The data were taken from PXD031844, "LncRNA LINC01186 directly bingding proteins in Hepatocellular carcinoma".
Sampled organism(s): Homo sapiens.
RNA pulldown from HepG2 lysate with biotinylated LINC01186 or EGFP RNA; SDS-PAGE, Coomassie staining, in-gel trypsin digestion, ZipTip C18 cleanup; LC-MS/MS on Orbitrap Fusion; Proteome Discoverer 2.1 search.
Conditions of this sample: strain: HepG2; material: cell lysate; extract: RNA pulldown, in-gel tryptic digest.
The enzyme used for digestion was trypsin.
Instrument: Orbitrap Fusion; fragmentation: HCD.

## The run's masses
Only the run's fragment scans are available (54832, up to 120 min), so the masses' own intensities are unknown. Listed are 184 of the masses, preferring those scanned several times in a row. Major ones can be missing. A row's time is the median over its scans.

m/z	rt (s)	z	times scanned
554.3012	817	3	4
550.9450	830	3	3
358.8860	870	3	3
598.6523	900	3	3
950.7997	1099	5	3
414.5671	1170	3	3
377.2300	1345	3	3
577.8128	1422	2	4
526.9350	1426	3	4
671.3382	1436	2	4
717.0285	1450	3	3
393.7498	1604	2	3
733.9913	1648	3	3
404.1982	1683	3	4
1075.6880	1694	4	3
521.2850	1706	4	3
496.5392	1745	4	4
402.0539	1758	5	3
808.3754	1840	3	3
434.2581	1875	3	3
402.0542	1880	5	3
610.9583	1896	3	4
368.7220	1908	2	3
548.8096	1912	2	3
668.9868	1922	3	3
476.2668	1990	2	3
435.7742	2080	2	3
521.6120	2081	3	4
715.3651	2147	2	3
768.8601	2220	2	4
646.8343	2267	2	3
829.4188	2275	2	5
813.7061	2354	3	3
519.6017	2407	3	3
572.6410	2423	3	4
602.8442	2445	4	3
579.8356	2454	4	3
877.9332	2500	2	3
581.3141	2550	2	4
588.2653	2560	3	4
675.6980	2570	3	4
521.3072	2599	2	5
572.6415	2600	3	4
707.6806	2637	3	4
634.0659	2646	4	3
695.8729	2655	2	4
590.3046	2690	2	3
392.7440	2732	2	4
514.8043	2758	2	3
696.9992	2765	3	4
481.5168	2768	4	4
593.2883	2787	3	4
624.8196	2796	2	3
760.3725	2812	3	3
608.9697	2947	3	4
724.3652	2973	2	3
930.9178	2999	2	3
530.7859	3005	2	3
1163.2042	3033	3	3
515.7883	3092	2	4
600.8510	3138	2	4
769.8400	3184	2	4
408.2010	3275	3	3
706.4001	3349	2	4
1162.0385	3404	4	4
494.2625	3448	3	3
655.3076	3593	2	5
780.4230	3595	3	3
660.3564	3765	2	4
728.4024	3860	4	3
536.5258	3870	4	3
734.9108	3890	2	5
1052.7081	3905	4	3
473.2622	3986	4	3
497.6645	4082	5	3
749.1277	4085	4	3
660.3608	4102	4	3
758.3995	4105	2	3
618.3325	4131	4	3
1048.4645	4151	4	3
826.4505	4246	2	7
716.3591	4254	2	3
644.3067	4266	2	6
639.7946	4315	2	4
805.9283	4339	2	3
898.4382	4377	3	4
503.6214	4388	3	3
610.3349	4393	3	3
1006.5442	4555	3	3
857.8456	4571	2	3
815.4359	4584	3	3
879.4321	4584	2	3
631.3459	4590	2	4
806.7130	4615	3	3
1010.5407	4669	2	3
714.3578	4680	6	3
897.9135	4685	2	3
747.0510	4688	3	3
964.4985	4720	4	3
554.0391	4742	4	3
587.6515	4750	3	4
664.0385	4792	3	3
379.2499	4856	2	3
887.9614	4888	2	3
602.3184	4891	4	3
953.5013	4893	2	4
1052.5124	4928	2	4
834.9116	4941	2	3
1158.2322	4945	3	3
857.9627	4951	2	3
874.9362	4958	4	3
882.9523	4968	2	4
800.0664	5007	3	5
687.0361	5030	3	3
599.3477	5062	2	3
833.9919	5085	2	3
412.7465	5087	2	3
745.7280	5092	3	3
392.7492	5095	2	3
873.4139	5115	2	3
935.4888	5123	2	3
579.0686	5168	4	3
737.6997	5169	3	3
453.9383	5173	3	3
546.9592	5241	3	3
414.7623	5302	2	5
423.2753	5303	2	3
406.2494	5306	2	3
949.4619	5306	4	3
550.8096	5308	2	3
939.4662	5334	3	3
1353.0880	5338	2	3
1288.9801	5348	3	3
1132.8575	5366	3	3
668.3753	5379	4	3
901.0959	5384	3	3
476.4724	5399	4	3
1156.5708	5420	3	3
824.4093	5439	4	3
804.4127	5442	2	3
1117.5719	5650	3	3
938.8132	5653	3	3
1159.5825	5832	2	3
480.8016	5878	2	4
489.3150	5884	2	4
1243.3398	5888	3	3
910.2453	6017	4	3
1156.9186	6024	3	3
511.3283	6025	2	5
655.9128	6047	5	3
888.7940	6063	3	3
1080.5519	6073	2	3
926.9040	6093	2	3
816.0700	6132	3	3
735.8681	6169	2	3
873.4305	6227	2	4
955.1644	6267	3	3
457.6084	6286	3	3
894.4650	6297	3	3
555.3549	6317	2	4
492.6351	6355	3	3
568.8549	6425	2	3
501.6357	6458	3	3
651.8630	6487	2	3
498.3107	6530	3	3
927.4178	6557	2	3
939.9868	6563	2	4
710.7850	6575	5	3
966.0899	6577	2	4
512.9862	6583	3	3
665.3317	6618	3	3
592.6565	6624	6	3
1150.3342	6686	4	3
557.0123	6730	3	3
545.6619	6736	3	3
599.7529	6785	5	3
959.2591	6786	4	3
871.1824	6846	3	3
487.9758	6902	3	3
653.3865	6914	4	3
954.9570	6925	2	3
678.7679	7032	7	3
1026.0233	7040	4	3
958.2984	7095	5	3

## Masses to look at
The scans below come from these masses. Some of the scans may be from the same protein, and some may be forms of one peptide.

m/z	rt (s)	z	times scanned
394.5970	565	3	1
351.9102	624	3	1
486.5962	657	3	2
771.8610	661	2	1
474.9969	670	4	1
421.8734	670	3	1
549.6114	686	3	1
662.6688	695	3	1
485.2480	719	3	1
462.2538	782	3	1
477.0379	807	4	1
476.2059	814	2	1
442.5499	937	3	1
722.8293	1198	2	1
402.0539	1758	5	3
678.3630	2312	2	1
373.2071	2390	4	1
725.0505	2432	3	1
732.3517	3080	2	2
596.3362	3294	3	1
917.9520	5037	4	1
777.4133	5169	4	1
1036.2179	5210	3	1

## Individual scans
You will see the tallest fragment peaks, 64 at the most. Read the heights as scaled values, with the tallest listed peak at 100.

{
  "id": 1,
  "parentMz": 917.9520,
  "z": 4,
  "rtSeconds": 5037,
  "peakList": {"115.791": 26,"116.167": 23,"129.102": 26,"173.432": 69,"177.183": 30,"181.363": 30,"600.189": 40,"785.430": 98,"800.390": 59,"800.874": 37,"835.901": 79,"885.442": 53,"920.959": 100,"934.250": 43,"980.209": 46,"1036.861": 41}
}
Peak labels: y18(2+) at 800.390; y19(2+) +A at 835.901; y20(2+) +V at 885.442; y21(2+) +A at 920.959; y1-H2O at 129.102
Peptide call: ASKGAQAGTQVEEAEAEAVAVASGTAGGDDGGASGRPLPK with an M+1 precursor, 60%
From: Anion exchange protein 2 (SLC4A2, P04920), if the peptide is right

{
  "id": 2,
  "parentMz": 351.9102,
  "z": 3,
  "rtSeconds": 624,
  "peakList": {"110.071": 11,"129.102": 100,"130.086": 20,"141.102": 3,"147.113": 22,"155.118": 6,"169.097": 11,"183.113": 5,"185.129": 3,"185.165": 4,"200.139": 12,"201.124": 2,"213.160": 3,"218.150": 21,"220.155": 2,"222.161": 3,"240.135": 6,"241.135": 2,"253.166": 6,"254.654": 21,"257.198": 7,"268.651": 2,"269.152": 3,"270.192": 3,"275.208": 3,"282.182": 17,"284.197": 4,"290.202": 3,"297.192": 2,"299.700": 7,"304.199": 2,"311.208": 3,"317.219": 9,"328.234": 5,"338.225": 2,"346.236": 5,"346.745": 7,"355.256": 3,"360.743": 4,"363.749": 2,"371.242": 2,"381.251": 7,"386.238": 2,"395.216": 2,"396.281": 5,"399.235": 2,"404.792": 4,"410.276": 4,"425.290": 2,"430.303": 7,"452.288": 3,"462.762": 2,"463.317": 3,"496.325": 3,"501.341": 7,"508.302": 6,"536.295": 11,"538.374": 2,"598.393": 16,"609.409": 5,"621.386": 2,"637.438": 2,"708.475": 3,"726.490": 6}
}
Peak labels: y1 +K at 147.113; y2 +A at 218.150; y3 +V at 317.219; y4 +L at 430.303; y5 +A at 501.341; y6 +P at 598.393; y6(2+) at 299.700; y7 +K at 726.490; y7(2+) at 363.749; y9(2+) +AK at 463.317; b2 +KA at 200.139; b3 +K at 328.234; y1-H2O at 129.102; y1-NH3 at 130.086; y2-NH3 at 201.124; b2-NH3 at 183.113; b3-NH3 at 311.208; b4-NH3(2+) at 220.155; b6-NH3(2+) at 304.199; b7-NH3(2+) at 360.743; b8-NH3(2+) at 410.276; parent-NH3(3+) at 346.236; internal PAL at 282.182; internal ALV at 284.197; internal KPA at 297.192; internal PALV at 381.251; internal AKKP at 425.290; internal PALVA at 452.288
Peptide call: KAKKPALVAK, 99%
From: Elongation factor 1-delta (EEF1D, P29692) (or a close relative)

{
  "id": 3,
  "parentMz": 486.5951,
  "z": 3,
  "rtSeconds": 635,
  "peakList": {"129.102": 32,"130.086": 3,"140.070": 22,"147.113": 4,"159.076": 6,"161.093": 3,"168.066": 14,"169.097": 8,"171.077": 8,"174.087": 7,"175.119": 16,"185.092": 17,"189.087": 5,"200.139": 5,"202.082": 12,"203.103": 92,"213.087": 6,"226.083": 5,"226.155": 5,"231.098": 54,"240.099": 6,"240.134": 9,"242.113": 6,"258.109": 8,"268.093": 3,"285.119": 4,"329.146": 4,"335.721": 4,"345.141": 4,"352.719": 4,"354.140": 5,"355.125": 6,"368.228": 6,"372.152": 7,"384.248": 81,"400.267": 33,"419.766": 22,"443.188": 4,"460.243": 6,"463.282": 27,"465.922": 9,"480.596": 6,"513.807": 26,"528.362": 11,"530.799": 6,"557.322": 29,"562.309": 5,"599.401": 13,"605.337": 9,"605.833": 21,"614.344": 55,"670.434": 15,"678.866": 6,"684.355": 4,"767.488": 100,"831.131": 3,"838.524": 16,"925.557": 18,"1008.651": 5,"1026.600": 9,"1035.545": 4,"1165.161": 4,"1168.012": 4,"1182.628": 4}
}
Peak labels: y1 +R at 175.119; y3 +PK at 400.267; y4 +K at 528.362; y5 +A at 599.401; y6 +A at 670.434; y6(2+) at 335.721; y7 +P at 767.488; y7(2+) at 384.248; y8 +A at 838.524; y8(2+) at 419.766; y9 +S at 925.557; y9(2+) at 463.282; y10 +T at 1026.600; y10(2+) at 513.807; y11(2+) +S at 557.322; y12(2+) +N at 614.344; y13(2+) +E at 678.866; b2 +TE at 231.098; b3 +N at 345.141; y12-H2O(2+) at 605.337; y12-NH3(2+) at 605.833; b2-H2O at 213.087; a2 at 203.103; parent-H2O(3+) at 480.596; internal SA at 159.076; internal ST-CO at 161.093; internal AP at 169.097; internal ST-H2O at 171.077; internal NS-CO at 174.087; internal ST at 189.087; internal AK at 200.139; internal NS at 202.082; internal KP at 226.155; internal APA at 240.134; internal PAAK at 368.228
Peptide call: TENSTSAPAAKPKR, 99%
From: Histone H1.0 (H1-0, P07305)

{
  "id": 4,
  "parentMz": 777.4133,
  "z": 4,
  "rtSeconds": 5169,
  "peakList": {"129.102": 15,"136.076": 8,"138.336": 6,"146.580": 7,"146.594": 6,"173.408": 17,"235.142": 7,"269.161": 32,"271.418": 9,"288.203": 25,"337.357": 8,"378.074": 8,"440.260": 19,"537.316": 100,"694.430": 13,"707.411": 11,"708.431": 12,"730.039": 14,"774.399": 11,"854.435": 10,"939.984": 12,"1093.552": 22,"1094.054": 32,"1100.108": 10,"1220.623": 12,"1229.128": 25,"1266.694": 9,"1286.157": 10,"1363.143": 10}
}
Peak labels: y4 at 440.260; y5 +P at 537.316; y5(2+) at 269.161; y7 +GI at 707.411; b19(2+) at 1093.552; b22(2+) +LTG at 1229.128; y12-H2O at 1266.694; b22-NH3(2+) at 1220.623; a2 at 235.142; Imm-Y at 136.076; b19(2+)+i at 1094.054
Peptide call: VYEGERPLTKDNHLLGTFDLTGIPPAPR, 60%
From: Endoplasmic reticulum chaperone BiP (HSPA5, P11021), if the peptide is right

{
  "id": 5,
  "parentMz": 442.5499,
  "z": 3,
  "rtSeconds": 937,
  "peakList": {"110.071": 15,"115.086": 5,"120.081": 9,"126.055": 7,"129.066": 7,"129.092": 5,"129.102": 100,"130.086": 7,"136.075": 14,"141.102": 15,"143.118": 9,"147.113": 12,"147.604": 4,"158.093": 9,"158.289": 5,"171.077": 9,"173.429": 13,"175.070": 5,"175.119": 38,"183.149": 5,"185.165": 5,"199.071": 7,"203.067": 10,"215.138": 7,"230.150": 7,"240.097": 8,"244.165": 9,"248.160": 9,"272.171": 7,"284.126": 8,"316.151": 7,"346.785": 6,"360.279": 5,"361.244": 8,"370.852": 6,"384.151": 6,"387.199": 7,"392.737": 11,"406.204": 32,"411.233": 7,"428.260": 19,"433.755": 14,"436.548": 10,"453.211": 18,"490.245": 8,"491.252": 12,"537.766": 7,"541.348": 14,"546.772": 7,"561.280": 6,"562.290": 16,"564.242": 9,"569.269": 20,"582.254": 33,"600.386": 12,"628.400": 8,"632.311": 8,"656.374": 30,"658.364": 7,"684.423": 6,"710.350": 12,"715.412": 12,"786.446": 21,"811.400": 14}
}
Peak labels: y1 +R at 175.119; y3 +YD at 453.211; y4 +E at 582.254; y5 +K at 710.350; y6 +T at 811.400; y6(2+) at 406.204; y8(2+) +GL at 491.252; y9(3+) +E at 370.852; y1-NH3 at 158.093; y4-H2O at 564.242; y9-H2O(2+) at 546.772; b2-NH3 at 199.071; b4-H2O at 384.151; parent-H2O(3+) at 436.548; Imm-Y at 136.075
Peptide call: QSEGLTKEYDR, 99%
From: B-cell receptor-associated protein 31 (BCAP31, P51572)

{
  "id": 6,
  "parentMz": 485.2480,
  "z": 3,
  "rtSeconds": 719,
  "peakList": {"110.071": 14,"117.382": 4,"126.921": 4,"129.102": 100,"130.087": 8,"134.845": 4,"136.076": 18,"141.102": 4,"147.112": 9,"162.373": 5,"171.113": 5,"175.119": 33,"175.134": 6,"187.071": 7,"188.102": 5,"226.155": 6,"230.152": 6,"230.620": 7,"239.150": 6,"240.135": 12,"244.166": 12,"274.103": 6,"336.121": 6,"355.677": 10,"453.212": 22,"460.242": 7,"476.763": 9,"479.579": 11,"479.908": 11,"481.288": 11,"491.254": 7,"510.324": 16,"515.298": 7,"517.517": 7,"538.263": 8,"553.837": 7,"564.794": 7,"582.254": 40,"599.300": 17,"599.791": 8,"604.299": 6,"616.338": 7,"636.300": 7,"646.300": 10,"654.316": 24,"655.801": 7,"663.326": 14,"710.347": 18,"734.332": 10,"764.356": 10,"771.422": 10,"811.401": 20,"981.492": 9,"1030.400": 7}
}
Relative to scan 5, the neutral mass is about 128.09 Da heavier. The peaks in common include scan 5's y1, y3, y4, y5, y6 and y8(2+).
Peak labels: y1 +R at 175.119; y3 +YD at 453.212; y4 +E at 582.254; y5 +K at 710.347; y5(2+) at 355.677; y6 +T at 811.401; y8 +GL at 981.492; y8(2+) at 491.254; y10(2+) +SE at 599.300; y11(2+) +Q at 663.326; y11-H2O(2+) at 654.316; b2-H2O at 239.150; b2-NH3 at 240.135; parent-NH3(3+) at 479.579; internal GL at 171.113; internal EG at 187.071; internal TK at 230.152; internal SEG at 274.103; Imm-Y at 136.076
Peptide call: KQSEGLTKEYDR, 99%
From: B-cell receptor-associated protein 31 (BCAP31, P51572)

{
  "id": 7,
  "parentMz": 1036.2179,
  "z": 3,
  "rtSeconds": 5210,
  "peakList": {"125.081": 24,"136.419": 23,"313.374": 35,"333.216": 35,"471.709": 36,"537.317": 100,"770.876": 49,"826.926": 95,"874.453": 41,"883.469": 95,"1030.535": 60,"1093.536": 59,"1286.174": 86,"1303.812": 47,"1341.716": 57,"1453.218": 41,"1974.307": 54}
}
Peak labels: y5 at 537.317; y13 at 1341.716; b14(2+) at 826.926; b15(2+) +L at 883.469; b19(2+) at 1093.536; b15-H2O(2+) at 874.453; parent-NH3(3+) at 1030.535
Peptide call: VYEGERPLTKDNHLLGTFDLTGIPPAPR, 60%
From: Endoplasmic reticulum chaperone BiP (HSPA5, P11021), if the peptide is right

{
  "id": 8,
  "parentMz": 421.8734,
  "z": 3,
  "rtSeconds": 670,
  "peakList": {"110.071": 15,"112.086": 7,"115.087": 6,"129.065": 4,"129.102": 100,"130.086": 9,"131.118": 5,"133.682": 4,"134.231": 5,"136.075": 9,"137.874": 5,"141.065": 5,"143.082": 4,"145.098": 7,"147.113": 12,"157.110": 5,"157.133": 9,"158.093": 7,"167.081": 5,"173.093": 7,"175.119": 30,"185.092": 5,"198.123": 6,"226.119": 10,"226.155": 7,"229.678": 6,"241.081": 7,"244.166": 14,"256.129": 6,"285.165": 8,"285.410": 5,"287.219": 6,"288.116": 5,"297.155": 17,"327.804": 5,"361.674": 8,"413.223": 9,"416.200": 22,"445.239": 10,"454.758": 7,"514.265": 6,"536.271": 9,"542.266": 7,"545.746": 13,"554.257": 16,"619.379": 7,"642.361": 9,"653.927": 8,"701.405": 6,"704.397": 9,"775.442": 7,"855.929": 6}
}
Peak labels: y1 +R at 175.119; y4(2+) +MMR at 297.155; y5(2+) +E at 361.674; y8(2+) +QQE at 554.257; b2 +RQ at 285.165; b3 +Q at 413.223; b4 +E at 542.266; y1-H2O at 157.110; y1-NH3 at 158.093; y3-NH3 at 445.239; y8-NH3(2+) at 545.746; parent-NH3(3+) at 416.200; Imm-R-NH3 at 112.086
Peptide call: RQQEEMMRR, 99%
From: Non-POU domain-containing octamer-binding protein (NONO, Q15233)

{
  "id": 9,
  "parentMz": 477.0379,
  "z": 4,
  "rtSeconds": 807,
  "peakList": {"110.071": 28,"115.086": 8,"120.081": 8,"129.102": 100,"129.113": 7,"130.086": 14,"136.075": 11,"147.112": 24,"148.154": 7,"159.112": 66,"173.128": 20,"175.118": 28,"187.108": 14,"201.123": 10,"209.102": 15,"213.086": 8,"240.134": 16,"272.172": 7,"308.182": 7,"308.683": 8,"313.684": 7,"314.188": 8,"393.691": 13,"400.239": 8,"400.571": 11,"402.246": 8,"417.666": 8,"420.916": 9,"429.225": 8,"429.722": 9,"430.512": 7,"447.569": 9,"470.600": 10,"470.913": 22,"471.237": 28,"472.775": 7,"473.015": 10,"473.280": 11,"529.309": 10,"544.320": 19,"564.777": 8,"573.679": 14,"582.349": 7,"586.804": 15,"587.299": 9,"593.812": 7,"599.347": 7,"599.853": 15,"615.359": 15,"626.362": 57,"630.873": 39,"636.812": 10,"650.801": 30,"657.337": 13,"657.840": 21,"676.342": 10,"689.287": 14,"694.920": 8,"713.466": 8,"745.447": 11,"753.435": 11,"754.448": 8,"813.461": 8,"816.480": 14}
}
Peak labels: y1 +R at 175.118; y2 +P at 272.172; y5 +SVA at 529.309; y6 +P at 626.362; y6(2+) at 313.684; y7 +K at 754.448; y11(2+) at 582.349; y12(2+) +P at 630.873; y12(3+) at 420.916; y13(2+) +K at 694.920; y16(3+) +TTK at 573.679; y16(4+) at 430.512; b2 +SV at 187.108; a2 at 159.112; parent-NH3(4+) at 472.775; Imm-R at 129.113
Peptide call: SVTTKKPPLAQKPSVAPR, 99%
From: Huntingtin-interacting protein 1-related protein (HIP1R, O75146)

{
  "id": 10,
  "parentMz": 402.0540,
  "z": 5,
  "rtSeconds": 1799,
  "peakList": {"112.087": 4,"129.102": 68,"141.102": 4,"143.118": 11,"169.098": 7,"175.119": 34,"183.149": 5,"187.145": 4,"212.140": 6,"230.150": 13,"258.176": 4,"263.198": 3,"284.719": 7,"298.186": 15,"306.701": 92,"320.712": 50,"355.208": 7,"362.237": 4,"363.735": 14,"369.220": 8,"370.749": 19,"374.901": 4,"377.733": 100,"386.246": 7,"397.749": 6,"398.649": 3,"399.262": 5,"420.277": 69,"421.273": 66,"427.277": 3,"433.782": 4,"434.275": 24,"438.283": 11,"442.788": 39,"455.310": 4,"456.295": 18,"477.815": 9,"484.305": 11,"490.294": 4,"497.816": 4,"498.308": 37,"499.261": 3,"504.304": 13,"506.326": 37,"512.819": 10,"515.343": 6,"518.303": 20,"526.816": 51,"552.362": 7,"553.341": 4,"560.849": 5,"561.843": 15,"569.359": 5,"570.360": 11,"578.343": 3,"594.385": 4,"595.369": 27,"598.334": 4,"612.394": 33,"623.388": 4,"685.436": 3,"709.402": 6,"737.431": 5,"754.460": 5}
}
Peak labels: y1 +R at 175.119; y4 +RAL at 515.343; y4(2+) at 258.176; y5 +P at 612.394; y5(2+) at 306.701; y12(3+) at 456.295; y5-NH3 at 595.369; y5-NH3(2+) at 298.186; y9-NH3(2+) at 526.816; b11-NH3(2+) at 560.849; parent-NH3(5+) at 398.649; internal TRP at 355.208; internal PRAL at 438.283; Imm-R-NH3 at 112.087
Peptide call: VMLPKAALLVTTRPRALR, 90%
From: NACHT, LRR and PYD domains-containing protein 2 (NLRP2, Q9NX02)

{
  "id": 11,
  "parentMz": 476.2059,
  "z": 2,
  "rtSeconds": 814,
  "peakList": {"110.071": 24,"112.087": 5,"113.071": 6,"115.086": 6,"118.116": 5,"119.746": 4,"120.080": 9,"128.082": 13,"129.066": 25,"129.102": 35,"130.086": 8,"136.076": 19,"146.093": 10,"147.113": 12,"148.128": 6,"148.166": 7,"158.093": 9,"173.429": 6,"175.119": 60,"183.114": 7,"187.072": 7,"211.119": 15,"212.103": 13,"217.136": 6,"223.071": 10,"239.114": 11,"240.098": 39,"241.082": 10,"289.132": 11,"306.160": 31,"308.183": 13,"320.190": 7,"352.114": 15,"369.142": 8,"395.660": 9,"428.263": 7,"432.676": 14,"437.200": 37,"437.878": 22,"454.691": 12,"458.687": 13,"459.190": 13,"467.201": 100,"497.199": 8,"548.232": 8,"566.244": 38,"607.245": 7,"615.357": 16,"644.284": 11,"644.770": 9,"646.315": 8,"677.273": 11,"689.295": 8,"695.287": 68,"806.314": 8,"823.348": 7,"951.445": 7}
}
Peak labels: y1 +R at 175.119; y2 +M at 306.160; y3 +M at 437.200; y4 +E at 566.244; y5 +E at 695.287; y6 +Q at 823.348; y1-NH3 at 158.093; y2-NH3 at 289.132; y4-H2O at 548.232; y5-H2O at 677.273; y6-NH3 at 806.314; b2-H2O at 239.114; b2-NH3 at 240.098; b3-NH3 at 369.142; b4-H2O at 497.199; parent-H2O(2+) at 467.201; Imm-R-NH3 at 112.087
Peptide call: QQEEMMR, 99%
From: Non-POU domain-containing octamer-binding protein (NONO, Q15233)

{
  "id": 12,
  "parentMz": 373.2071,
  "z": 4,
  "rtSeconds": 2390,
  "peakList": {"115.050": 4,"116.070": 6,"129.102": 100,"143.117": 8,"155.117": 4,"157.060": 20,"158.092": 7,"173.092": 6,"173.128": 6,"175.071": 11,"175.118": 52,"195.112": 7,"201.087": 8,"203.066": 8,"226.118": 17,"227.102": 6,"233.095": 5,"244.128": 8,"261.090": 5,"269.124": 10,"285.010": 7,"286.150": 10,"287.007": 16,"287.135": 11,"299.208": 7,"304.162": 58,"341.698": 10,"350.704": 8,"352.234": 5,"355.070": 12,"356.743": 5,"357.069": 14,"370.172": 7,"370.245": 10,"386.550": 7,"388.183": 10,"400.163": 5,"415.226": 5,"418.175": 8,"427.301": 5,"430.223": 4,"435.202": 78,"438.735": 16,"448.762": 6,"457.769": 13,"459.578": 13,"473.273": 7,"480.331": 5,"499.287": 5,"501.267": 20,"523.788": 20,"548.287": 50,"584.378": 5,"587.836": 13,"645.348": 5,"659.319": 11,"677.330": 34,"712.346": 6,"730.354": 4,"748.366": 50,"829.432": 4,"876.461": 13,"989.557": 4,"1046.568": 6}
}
Peak labels: y1 +R at 175.118; y2 +E at 304.162; y3 +M at 435.202; y4 +L at 548.287; y5 +E at 677.330; y6 +A at 748.366; y7 +K at 876.461; y7(2+) at 438.735; y9 +GL at 1046.568; y9(2+) at 523.788; y10(2+) +K at 587.836; y11(2+) +D at 645.348; y12(3+) +S at 459.578; b5 at 501.267; y1-NH3 at 158.092; y2-H2O at 286.150; y2-NH3 at 287.135; y3-NH3 at 418.175; y5-H2O at 659.319; y6-H2O at 730.354; y7-NH3(2+) at 430.223; a2 at 173.128; a5 at 473.273; internal AE-CO at 173.092; internal SD-CO at 175.071; internal AE at 201.087; internal SD at 203.066; internal ME-CO at 233.095; internal DK at 244.128; internal ME at 261.090; internal KGL at 299.208; internal GLKA at 370.245; internal SDKG at 388.183; internal KGLK at 427.301
Peptide call: LSDKGLKAELMER, 99%
From: Heterogeneous nuclear ribonucleoprotein U (HNRNPU, Q00839)

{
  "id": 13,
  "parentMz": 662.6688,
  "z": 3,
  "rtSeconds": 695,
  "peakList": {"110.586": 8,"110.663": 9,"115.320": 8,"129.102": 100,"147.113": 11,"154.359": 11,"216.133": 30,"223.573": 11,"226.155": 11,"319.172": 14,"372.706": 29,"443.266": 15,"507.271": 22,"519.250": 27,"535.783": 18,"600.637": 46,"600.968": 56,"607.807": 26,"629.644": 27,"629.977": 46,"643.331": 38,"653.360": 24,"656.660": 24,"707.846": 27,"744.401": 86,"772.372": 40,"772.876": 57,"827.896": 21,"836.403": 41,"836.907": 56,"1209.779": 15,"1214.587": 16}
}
Peak labels: y3 +SGR at 319.172; y5 +AE at 519.250; y7 +PK at 744.401; y7(2+) at 372.706; y10(2+) +PTA at 507.271; y11(2+) +G at 535.783; y13(2+) +SG at 607.807; y14(2+) +A at 643.331; y15(2+) +E at 707.846; y17(2+) +QE at 836.403; y18(3+) +K at 600.637; y19(3+) +S at 629.644; b4 at 443.266; b7 +EEA at 772.372; y17-NH3(2+) at 827.896; parent-H2O(3+) at 656.660; internal SK at 216.133; internal PK at 226.155; y18(3+)+i at 600.968; y19(3+)+i at 629.977; y17(2+)+i at 836.907
Peptide call: VSKQEEASGGPTAPKAESGR, 99%
From: Vasodilator-stimulated phosphoprotein (VASP, P50552)

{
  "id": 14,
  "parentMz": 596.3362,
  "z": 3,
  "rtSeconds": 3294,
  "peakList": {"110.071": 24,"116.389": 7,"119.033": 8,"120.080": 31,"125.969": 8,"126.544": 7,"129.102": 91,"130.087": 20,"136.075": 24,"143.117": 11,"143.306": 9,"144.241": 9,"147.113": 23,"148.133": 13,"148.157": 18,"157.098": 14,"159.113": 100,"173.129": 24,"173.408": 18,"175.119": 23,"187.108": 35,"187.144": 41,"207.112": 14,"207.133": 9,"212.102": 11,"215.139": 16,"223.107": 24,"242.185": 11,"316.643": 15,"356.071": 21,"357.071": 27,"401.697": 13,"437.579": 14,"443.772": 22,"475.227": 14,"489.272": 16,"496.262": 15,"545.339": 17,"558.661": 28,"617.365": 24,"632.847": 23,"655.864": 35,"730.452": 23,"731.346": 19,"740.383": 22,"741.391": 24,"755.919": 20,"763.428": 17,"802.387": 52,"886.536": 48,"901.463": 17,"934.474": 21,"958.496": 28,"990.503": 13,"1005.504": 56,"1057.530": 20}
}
Peak labels: y1 +K at 147.113; y4 +NVE at 489.272; y5 +K at 617.365; y6 +I at 730.452; y8 +GV at 886.536; y8(2+) at 443.772; b5(2+) at 316.643; b6 +V at 731.346; b7 +A at 802.387; b7(2+) at 401.697; b8 +V at 901.463; b9 +G at 958.496; b10 +V at 1057.530; y1-H2O at 129.102; y1-NH3 at 130.087
Peptide call: DMRQTVAVGVIKNVEK, 99%
From: Elongation factor 1-alpha 2 (EEF1A2, Q05639)

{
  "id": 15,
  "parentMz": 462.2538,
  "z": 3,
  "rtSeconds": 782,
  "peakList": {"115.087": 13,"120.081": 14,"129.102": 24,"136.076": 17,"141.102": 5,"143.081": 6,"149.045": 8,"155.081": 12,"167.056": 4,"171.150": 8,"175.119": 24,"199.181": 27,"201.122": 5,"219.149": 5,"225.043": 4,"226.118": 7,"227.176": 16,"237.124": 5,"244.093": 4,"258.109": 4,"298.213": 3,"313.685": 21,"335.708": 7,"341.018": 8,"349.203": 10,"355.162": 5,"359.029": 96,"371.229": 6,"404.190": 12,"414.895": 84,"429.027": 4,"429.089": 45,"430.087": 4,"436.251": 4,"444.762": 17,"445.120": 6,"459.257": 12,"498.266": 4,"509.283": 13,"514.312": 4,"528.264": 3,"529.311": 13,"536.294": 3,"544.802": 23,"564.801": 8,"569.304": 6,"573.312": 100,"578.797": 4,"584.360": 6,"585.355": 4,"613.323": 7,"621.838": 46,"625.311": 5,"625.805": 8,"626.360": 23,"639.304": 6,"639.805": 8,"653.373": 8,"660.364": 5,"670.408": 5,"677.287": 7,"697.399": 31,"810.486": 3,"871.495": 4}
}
Peak labels: y1 +R at 175.119; y5 at 670.408; y5(2+) at 335.708; y6(2+) +A at 371.229; y7(2+) +F at 444.762; y8(2+) +E at 509.283; y9(2+) +A at 544.802; y10(2+) +G at 573.312; y11(2+) +P at 621.838; y11(3+) at 414.895; b2 +AA at 143.081; y7-NH3 at 871.495; y7-NH3(2+) at 436.251; y9-NH3(2+) at 536.294; y10-NH3(2+) at 564.801; y11-NH3(2+) at 613.323; a2 at 115.087; internal APG at 226.118; internal GAE at 258.109; internal PGAE at 355.162; Imm-F at 120.081
Peptide call: AAPGAEFAPNKRR, 99%
From: Non-POU domain-containing octamer-binding protein (NONO, Q15233)

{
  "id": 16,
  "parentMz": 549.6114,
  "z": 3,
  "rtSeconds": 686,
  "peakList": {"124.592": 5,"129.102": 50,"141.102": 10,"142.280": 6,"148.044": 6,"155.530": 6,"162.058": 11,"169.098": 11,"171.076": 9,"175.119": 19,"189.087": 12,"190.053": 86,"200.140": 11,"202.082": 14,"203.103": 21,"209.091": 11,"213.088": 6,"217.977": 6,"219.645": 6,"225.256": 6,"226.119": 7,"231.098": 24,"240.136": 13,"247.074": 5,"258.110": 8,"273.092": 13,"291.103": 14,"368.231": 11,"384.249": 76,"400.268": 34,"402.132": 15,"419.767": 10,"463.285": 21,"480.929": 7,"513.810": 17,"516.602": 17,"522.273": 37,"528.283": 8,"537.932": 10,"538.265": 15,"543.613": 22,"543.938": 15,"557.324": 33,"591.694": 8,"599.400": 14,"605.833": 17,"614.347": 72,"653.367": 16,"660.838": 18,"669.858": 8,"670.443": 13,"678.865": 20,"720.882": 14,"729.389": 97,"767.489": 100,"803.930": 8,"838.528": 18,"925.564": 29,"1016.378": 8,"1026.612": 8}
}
Compared with scan 3, this peptide measures about 189.05 Da heavier. Recurring here: that scan's y8(2+), y9, y9(2+), y10, y10(2+), y11(2+), y12(2+) and y13(2+).
Peak labels: y1 +R at 175.119; y3 +PK at 400.268; y5 +AK at 599.400; y6 +A at 670.443; y7 +P at 767.489; y7(2+) at 384.249; y8 +A at 838.528; y8(2+) at 419.767; y9 +S at 925.564; y9(2+) at 463.285; y10 +T at 1026.612; y10(2+) at 513.810; y11(2+) +S at 557.324; y12(2+) +N at 614.347; y13(2+) +E at 678.865; y14(2+) +T at 729.389; b1 +(+42.01)-M(+15.99) at 190.053; b2 +T at 291.103; y12-NH3(2+) at 605.833; y13-H2O(2+) at 669.858; y14-NH3(2+) at 720.882; b2-H2O at 273.092; b3-H2O at 402.132; a1 at 162.058; parent-CH4SO(3+) at 528.283; parent-H2O(3+) at 543.613; parent-NH3(3+) at 543.938; internal AP-CO at 141.102; internal AP at 169.098; internal ST-H2O at 171.076; internal ST at 189.087; internal AK at 200.140; internal NS at 202.082; internal TE-CO at 203.103; internal TE-H2O at 213.088; internal TE at 231.098; internal APA at 240.136; internal PAAK at 368.231
Peptide call: (+42.01)-M(+15.99)TENSTSAPAAKPKR, 99%
From: Histone H1.0 (H1-0, P07305)

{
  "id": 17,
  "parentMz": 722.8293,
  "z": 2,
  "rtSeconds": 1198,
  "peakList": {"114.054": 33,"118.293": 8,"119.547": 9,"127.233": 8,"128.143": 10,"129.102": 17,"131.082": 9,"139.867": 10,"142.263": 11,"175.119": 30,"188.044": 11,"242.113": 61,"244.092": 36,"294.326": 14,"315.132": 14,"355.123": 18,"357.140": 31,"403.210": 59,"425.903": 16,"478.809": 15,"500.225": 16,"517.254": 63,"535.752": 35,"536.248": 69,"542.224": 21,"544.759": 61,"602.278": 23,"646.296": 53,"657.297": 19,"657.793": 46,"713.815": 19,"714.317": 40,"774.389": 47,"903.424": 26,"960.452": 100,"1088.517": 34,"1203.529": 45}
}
Peak labels: y1 +R at 175.119; y3 +PM at 403.210; y4 +N at 517.254; y5 +E at 646.296; y6 +K at 774.389; y7 +E at 903.424; y8 +G at 960.452; y9 +Q at 1088.517; y9(2+) at 544.759; y10 +D at 1203.529; y10(2+) at 602.278; b1 +(+42.01)-A at 114.054; b2 +Q at 242.113; b3 +D at 357.140; b5 +QG at 542.224; y4-NH3 at 500.225; y9-H2O(2+) at 535.752; y9-NH3(2+) at 536.248; y11-H2O(2+) at 657.297; y11-NH3(2+) at 657.793; parent-H2O(2+) at 713.815; parent-NH3(2+) at 714.317; internal QD at 244.092; internal QGE at 315.132
Peptide call: (+42.01)-AQDQGEKENPMR, 99%
From: Large ribosomal subunit protein uL5 (RPL11, P62913)

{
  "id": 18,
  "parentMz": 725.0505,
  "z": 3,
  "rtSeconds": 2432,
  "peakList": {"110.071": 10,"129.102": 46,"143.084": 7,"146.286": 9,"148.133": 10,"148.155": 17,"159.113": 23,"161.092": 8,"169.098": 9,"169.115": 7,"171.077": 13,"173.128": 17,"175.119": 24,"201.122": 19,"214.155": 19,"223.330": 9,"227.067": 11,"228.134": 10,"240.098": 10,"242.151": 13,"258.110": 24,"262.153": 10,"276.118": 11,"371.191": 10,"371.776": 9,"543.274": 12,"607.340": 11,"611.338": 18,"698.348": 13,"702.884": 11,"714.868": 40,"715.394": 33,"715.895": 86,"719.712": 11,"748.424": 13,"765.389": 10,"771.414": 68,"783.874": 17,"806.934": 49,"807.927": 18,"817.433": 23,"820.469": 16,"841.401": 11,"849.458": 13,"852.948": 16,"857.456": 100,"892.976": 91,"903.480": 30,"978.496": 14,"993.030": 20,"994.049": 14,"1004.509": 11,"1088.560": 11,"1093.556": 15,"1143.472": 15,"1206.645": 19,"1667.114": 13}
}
Peak labels: y1 +R at 175.119; y15(2+) at 714.868; y16(2+) +L at 771.414; y17(2+) +A at 806.934; y18(2+) +T at 857.456; y19(2+) +A at 892.976; y21(2+) +SI at 993.030; b3 +TSS at 276.118; b2-H2O at 171.077; b3-H2O at 258.110; b4-H2O at 371.191; b6-H2O at 543.274; a2 at 161.092
Peptide call: TSSIATALNTSGAGGSRPAQAVR, 90%
From: Misshapen-like kinase 1 (MINK1, Q8N4C8)

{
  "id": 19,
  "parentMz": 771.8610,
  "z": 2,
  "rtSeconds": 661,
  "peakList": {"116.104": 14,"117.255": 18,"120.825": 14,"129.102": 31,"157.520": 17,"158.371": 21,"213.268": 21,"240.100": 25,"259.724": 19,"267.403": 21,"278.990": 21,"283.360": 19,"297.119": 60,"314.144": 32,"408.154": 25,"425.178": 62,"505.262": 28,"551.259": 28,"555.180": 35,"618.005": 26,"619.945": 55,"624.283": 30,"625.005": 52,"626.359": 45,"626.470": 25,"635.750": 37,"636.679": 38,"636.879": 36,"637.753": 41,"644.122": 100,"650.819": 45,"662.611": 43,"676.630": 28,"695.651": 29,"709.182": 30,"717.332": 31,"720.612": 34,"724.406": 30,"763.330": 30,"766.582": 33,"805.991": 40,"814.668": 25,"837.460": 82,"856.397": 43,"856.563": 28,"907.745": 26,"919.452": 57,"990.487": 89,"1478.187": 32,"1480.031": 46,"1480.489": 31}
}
Peak labels: y4 at 505.262; y9 at 919.452; y10 +A at 990.487; b3 +(-17.03)-QGQ at 297.119; b4 +Q at 425.178; b6 +QA at 624.283; y1-H2O at 129.102; y11-NH3(2+) at 551.259; b4-NH3 at 408.154; internal GQQ at 314.144
Peptide call: (-17.03)-QGQQQAGGDGKTEQK, 90%
From: a variant or close relative of Heterogeneous nuclear ribonucleoprotein U (HNRNPU, Q00839)

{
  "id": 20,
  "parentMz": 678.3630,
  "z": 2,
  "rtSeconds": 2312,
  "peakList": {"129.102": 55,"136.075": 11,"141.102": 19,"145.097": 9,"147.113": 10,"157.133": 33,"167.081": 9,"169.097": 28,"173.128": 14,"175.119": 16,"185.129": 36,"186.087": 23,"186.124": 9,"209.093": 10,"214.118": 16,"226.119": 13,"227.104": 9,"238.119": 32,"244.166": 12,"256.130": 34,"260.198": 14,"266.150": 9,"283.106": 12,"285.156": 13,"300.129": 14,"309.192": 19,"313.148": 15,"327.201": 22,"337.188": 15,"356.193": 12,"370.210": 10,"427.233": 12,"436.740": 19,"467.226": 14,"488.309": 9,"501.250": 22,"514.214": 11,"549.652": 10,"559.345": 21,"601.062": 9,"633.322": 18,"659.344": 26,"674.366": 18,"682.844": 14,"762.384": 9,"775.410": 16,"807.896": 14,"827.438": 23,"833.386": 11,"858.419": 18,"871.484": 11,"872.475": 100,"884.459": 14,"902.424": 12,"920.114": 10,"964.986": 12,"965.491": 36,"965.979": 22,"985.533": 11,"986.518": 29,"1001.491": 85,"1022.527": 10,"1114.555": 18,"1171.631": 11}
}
Peak labels: y1 +R at 175.119; y7 at 659.344; y9 +GR at 872.475; y9(2+) at 436.740; b3 +GGA at 186.087; b5 +AV at 356.193; b6 +A at 427.233
Peptide call: GGAAVAGGRPTGASAR, 35%
From: Relaxin-3 receptor 1 (RXFP3, Q9NSD7), if the peptide is right

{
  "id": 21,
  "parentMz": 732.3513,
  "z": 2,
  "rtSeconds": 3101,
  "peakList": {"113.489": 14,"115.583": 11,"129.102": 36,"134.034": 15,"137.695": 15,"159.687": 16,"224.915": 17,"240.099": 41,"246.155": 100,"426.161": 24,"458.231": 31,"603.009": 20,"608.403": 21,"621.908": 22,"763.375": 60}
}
Peak labels: y2 +AR at 246.155; y4 +PD at 458.231; y7 +GTF at 763.375; b2 +(-17.03)-QQ at 240.099; b4 +EG at 426.161
Peptide call: (-17.03)-QQEGFKGTFPDAR, 90%
From: Non-POU domain-containing octamer-binding protein (NONO, Q15233)

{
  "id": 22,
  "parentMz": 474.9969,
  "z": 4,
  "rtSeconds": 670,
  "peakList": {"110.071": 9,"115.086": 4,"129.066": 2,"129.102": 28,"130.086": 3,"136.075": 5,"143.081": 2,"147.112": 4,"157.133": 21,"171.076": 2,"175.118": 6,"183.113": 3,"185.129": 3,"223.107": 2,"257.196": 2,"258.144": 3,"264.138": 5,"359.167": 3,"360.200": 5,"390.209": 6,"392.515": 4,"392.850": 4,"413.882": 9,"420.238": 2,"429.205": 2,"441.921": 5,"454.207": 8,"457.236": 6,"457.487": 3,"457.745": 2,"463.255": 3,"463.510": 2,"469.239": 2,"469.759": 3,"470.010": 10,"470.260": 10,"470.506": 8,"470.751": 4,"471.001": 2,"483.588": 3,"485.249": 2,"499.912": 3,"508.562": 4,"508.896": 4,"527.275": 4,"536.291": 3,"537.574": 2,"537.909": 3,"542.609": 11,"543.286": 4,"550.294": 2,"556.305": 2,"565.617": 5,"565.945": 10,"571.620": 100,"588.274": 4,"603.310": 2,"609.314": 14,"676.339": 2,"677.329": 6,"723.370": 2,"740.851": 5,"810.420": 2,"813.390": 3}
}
Peak labels: y1 +R at 175.118; y3 +NA at 360.200; y8 at 813.390; y9(2+) +R at 485.249; y11(3+) +NR at 413.882; y13(3+) +EE at 499.912; y14(3+) +K at 542.609; y15(3+) +S at 571.620; y16(3+) +L at 609.314; y16(4+) at 457.236; b2 +AL at 185.129; y13-NH3(2+) at 740.851; a2 at 157.133; internal KE at 258.144; y16(4+)+i at 457.487
Peptide call: ALSKEENRRPPSGDNAR, 99%
From: Elongin-A (ELOA, Q14241)

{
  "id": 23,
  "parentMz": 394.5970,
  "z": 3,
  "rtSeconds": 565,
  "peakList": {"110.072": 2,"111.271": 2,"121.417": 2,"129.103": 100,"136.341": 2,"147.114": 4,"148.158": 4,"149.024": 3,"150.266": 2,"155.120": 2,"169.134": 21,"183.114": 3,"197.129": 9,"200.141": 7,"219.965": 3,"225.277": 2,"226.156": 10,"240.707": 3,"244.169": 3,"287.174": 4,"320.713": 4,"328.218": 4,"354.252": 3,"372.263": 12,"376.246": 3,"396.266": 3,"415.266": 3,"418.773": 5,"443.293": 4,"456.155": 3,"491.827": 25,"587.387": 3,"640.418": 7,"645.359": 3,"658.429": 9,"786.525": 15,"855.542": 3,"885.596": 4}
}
Peak labels: y1 +K at 147.114; y3 +PK at 372.263; y5 +SK at 587.387; y6 +A at 658.429; y7 +K at 786.525; y8 +V at 885.596; y9(2+) +P at 491.827; y9(3+) at 328.218; b2 +AK at 200.141; b4 +PV at 396.266; y1-H2O at 129.103; y3-H2O at 354.252; y6-H2O at 640.418; y6-H2O(2+) at 320.713; b2-NH3 at 183.114; internal KAS at 287.174; internal KASK at 415.266
Peptide call: AKPVKASKPKK, 99%
From: Histone H1.0 (H1-0, P07305)

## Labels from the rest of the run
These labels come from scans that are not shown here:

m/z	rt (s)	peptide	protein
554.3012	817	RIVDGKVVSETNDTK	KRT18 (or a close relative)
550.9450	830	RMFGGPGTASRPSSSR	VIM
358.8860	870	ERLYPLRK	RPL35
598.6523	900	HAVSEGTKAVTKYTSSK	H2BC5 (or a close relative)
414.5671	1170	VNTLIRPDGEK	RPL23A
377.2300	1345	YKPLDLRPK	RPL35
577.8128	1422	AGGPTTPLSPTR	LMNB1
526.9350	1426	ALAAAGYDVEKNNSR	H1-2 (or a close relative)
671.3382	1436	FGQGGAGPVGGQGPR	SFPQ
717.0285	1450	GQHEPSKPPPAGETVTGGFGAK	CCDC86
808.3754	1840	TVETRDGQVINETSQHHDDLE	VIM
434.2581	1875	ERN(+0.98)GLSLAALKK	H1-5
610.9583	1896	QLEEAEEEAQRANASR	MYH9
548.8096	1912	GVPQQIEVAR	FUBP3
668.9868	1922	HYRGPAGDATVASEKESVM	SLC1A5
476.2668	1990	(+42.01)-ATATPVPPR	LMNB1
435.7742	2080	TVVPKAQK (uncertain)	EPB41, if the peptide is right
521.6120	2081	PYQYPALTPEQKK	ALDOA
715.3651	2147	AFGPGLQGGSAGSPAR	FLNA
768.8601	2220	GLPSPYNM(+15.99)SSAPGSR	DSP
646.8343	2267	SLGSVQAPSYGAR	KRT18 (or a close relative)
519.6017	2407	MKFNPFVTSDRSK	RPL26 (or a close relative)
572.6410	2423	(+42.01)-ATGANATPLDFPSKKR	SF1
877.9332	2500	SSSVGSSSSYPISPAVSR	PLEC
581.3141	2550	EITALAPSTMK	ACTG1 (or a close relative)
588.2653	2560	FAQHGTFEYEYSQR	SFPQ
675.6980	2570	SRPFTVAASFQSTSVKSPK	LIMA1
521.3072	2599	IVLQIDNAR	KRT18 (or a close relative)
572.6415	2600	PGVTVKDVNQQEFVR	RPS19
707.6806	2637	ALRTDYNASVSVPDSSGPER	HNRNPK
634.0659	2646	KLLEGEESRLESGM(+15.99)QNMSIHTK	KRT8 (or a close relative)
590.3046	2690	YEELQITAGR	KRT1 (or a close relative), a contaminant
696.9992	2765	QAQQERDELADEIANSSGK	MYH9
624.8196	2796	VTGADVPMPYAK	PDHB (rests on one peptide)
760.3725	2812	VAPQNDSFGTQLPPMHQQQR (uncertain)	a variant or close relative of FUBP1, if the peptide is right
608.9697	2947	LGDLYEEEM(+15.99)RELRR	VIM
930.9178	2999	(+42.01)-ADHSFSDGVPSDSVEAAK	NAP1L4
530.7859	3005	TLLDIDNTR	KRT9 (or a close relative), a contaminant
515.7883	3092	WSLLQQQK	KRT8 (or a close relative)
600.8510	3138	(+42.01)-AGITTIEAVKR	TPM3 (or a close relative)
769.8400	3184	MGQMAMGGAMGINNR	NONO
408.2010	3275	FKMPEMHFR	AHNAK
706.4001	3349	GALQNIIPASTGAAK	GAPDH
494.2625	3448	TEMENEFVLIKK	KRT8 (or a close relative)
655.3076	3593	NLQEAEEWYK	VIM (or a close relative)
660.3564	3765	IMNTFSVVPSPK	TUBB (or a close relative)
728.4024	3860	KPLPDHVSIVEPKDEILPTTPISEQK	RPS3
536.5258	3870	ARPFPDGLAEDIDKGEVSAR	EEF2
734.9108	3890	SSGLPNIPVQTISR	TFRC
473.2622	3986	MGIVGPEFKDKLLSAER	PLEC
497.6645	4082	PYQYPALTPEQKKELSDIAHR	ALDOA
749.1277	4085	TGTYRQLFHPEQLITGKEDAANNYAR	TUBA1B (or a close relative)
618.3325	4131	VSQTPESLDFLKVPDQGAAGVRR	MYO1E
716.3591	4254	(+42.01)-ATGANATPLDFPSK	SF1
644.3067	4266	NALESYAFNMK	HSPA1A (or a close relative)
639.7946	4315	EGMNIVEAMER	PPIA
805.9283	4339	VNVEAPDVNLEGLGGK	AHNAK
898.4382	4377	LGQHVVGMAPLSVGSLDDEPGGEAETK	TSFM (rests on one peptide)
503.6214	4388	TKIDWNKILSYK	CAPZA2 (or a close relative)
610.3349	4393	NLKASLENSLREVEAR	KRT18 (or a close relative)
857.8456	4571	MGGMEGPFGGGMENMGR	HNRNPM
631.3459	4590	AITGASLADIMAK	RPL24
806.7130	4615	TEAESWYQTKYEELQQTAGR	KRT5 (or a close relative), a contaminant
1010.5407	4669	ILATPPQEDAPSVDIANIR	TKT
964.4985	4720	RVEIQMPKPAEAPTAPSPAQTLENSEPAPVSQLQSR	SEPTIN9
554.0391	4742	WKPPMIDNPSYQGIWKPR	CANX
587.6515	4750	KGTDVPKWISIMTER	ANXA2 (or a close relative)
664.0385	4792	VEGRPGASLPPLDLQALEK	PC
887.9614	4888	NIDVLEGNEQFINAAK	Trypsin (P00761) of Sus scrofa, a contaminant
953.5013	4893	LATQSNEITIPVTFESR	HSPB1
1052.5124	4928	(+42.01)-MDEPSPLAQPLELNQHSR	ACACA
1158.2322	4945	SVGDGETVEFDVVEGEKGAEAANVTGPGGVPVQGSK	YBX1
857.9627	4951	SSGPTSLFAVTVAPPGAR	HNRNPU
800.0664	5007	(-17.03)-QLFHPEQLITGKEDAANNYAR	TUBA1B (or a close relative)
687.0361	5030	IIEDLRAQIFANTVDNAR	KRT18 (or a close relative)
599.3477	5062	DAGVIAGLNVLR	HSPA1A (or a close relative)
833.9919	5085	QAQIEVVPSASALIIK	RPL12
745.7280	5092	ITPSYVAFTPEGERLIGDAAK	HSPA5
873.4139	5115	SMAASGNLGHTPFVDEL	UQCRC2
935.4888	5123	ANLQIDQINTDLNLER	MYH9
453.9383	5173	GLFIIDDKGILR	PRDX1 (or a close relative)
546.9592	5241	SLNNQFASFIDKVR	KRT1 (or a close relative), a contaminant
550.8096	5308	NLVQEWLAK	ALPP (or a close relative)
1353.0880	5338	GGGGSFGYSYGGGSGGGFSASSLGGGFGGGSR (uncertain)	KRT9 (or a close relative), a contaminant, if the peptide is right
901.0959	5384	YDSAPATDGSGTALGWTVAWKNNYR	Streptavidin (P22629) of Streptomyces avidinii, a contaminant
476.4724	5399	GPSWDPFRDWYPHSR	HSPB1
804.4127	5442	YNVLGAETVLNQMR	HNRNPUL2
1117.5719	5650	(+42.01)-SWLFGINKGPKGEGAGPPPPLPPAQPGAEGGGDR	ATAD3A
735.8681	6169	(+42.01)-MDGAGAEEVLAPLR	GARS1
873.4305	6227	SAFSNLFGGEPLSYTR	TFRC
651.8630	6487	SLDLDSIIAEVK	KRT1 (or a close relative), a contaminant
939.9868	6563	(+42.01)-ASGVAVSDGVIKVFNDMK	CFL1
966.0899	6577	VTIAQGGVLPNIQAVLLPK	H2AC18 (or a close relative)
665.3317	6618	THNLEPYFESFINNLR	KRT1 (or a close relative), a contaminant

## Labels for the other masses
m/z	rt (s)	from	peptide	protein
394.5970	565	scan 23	AKPVKASKPKK	H1-0
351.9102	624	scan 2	KAKKPALVAK	EEF1D (or a close relative)
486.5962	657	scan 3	TENSTSAPAAKPKR	H1-0
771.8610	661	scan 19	(-17.03)-QGQQQAGGDGKTEQK	a variant or close relative of HNRNPU
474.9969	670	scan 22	ALSKEENRRPPSGDNAR	ELOA
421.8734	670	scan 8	RQQEEMMRR	NONO
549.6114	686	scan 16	(+42.01)-M(+15.99)TENSTSAPAAKPKR	H1-0
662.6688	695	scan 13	VSKQEEASGGPTAPKAESGR	VASP
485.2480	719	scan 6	KQSEGLTKEYDR	BCAP31
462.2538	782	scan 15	AAPGAEFAPNKRR	NONO
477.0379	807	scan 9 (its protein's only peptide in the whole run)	SVTTKKPPLAQKPSVAPR	HIP1R (rests on one peptide)
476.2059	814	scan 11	QQEEMMR	NONO
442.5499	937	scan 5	QSEGLTKEYDR	BCAP31
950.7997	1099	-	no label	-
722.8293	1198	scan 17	(+42.01)-AQDQGEKENPMR	RPL11
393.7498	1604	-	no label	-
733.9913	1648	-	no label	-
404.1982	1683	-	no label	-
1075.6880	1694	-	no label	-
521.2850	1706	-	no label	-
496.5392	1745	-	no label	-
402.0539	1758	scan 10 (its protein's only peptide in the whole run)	VMLPKAALLVTTRPRALR	NLRP2 (rests on one peptide)
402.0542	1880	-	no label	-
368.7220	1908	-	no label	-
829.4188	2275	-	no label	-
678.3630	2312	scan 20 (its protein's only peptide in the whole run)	GGAAVAGGRPTGASAR (only a guess)	RXFP3, if the peptide is right (rests on one peptide)
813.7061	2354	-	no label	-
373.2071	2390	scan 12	LSDKGLKAELMER	HNRNPU
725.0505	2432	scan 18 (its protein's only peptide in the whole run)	TSSIATALNTSGAGGSRPAQAVR	MINK1 (rests on one peptide)
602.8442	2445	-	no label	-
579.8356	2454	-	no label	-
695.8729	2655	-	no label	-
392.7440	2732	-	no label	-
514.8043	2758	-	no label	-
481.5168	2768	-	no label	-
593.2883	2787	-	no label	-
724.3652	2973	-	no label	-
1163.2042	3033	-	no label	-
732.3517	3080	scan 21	(-17.03)-QQEGFKGTFPDAR	NONO
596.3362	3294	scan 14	DMRQTVAVGVIKNVEK	EEF1A2
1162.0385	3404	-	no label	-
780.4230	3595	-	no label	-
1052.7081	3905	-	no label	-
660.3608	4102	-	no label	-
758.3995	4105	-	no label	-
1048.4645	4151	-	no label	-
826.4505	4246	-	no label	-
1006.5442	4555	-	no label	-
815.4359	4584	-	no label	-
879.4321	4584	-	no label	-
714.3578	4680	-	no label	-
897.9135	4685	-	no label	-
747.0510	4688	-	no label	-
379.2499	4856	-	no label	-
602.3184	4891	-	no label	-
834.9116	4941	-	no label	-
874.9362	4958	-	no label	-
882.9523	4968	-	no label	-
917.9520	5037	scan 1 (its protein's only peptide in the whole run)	ASKGAQAGTQVEEAEAEAVAVASGTAGGDDGGASGRPLPK with an M+1 precursor (uncertain)	SLC4A2, if the peptide is right (rests on one peptide)
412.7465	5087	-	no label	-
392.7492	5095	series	probably an ethoxylated polymer, one of a series 44.026 Da apart in neutral mass	-
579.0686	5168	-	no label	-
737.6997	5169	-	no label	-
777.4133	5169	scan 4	VYEGERPLTKDNHLLGTFDLTGIPPAPR (uncertain)	HSPA5, if the peptide is right
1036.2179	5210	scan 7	VYEGERPLTKDNHLLGTFDLTGIPPAPR (uncertain)	HSPA5, if the peptide is right
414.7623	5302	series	probably an ethoxylated polymer, one of a series 44.026 Da apart in neutral mass	-
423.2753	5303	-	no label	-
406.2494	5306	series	probably an ethoxylated polymer, one of a series 44.026 Da apart in neutral mass	-
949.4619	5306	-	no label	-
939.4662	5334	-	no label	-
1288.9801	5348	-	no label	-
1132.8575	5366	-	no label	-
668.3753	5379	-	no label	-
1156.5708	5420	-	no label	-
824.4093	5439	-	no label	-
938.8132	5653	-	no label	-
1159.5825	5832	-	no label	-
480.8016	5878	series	probably an ethoxylated polymer, one of a series 44.026 Da apart in neutral mass	-
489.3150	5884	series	probably an ethoxylated polymer, one of a series 44.026 Da apart in neutral mass	-
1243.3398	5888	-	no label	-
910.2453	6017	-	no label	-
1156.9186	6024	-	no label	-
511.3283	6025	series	probably an ethoxylated polymer, one of a series 44.026 Da apart in neutral mass	-
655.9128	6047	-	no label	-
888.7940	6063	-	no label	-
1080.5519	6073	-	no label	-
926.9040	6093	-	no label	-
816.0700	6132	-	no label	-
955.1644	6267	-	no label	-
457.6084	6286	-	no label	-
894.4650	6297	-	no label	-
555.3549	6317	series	probably an ethoxylated polymer, one of a series 44.026 Da apart in neutral mass	-
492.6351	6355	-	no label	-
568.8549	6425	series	probably an ethoxylated polymer, one of a series 44.026 Da apart in neutral mass	-
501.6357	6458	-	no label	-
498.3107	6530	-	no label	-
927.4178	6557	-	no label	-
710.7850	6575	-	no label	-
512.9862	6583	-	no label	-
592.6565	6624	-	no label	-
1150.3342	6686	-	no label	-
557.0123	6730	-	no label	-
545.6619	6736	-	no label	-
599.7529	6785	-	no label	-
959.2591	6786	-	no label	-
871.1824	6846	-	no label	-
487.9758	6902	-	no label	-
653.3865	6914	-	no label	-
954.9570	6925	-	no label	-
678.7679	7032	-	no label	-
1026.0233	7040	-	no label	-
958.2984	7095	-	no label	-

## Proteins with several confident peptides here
- Scans 3, 16 and 23: 3 peptides of Histone H1.0 (H1-0, P07305). These scans cover residues 1-15 and 165-175 of its 194 residues.
- Scans 5 and 6: 2 peptides of B-cell receptor-associated protein 31 (BCAP31, P51572). These scans cover residues 214-225 of its 246 residues.
- Scans 8, 11, 15 and 21: 4 peptides of Non-POU domain-containing octamer-binding protein (NONO, Q15233). These scans cover residues 357-378 and 457-469 of its 471 residues.
- Scans 12 and 19: 2 peptides of Heterogeneous nuclear ribonucleoprotein U (HNRNPU, Q00839) or of its close relatives.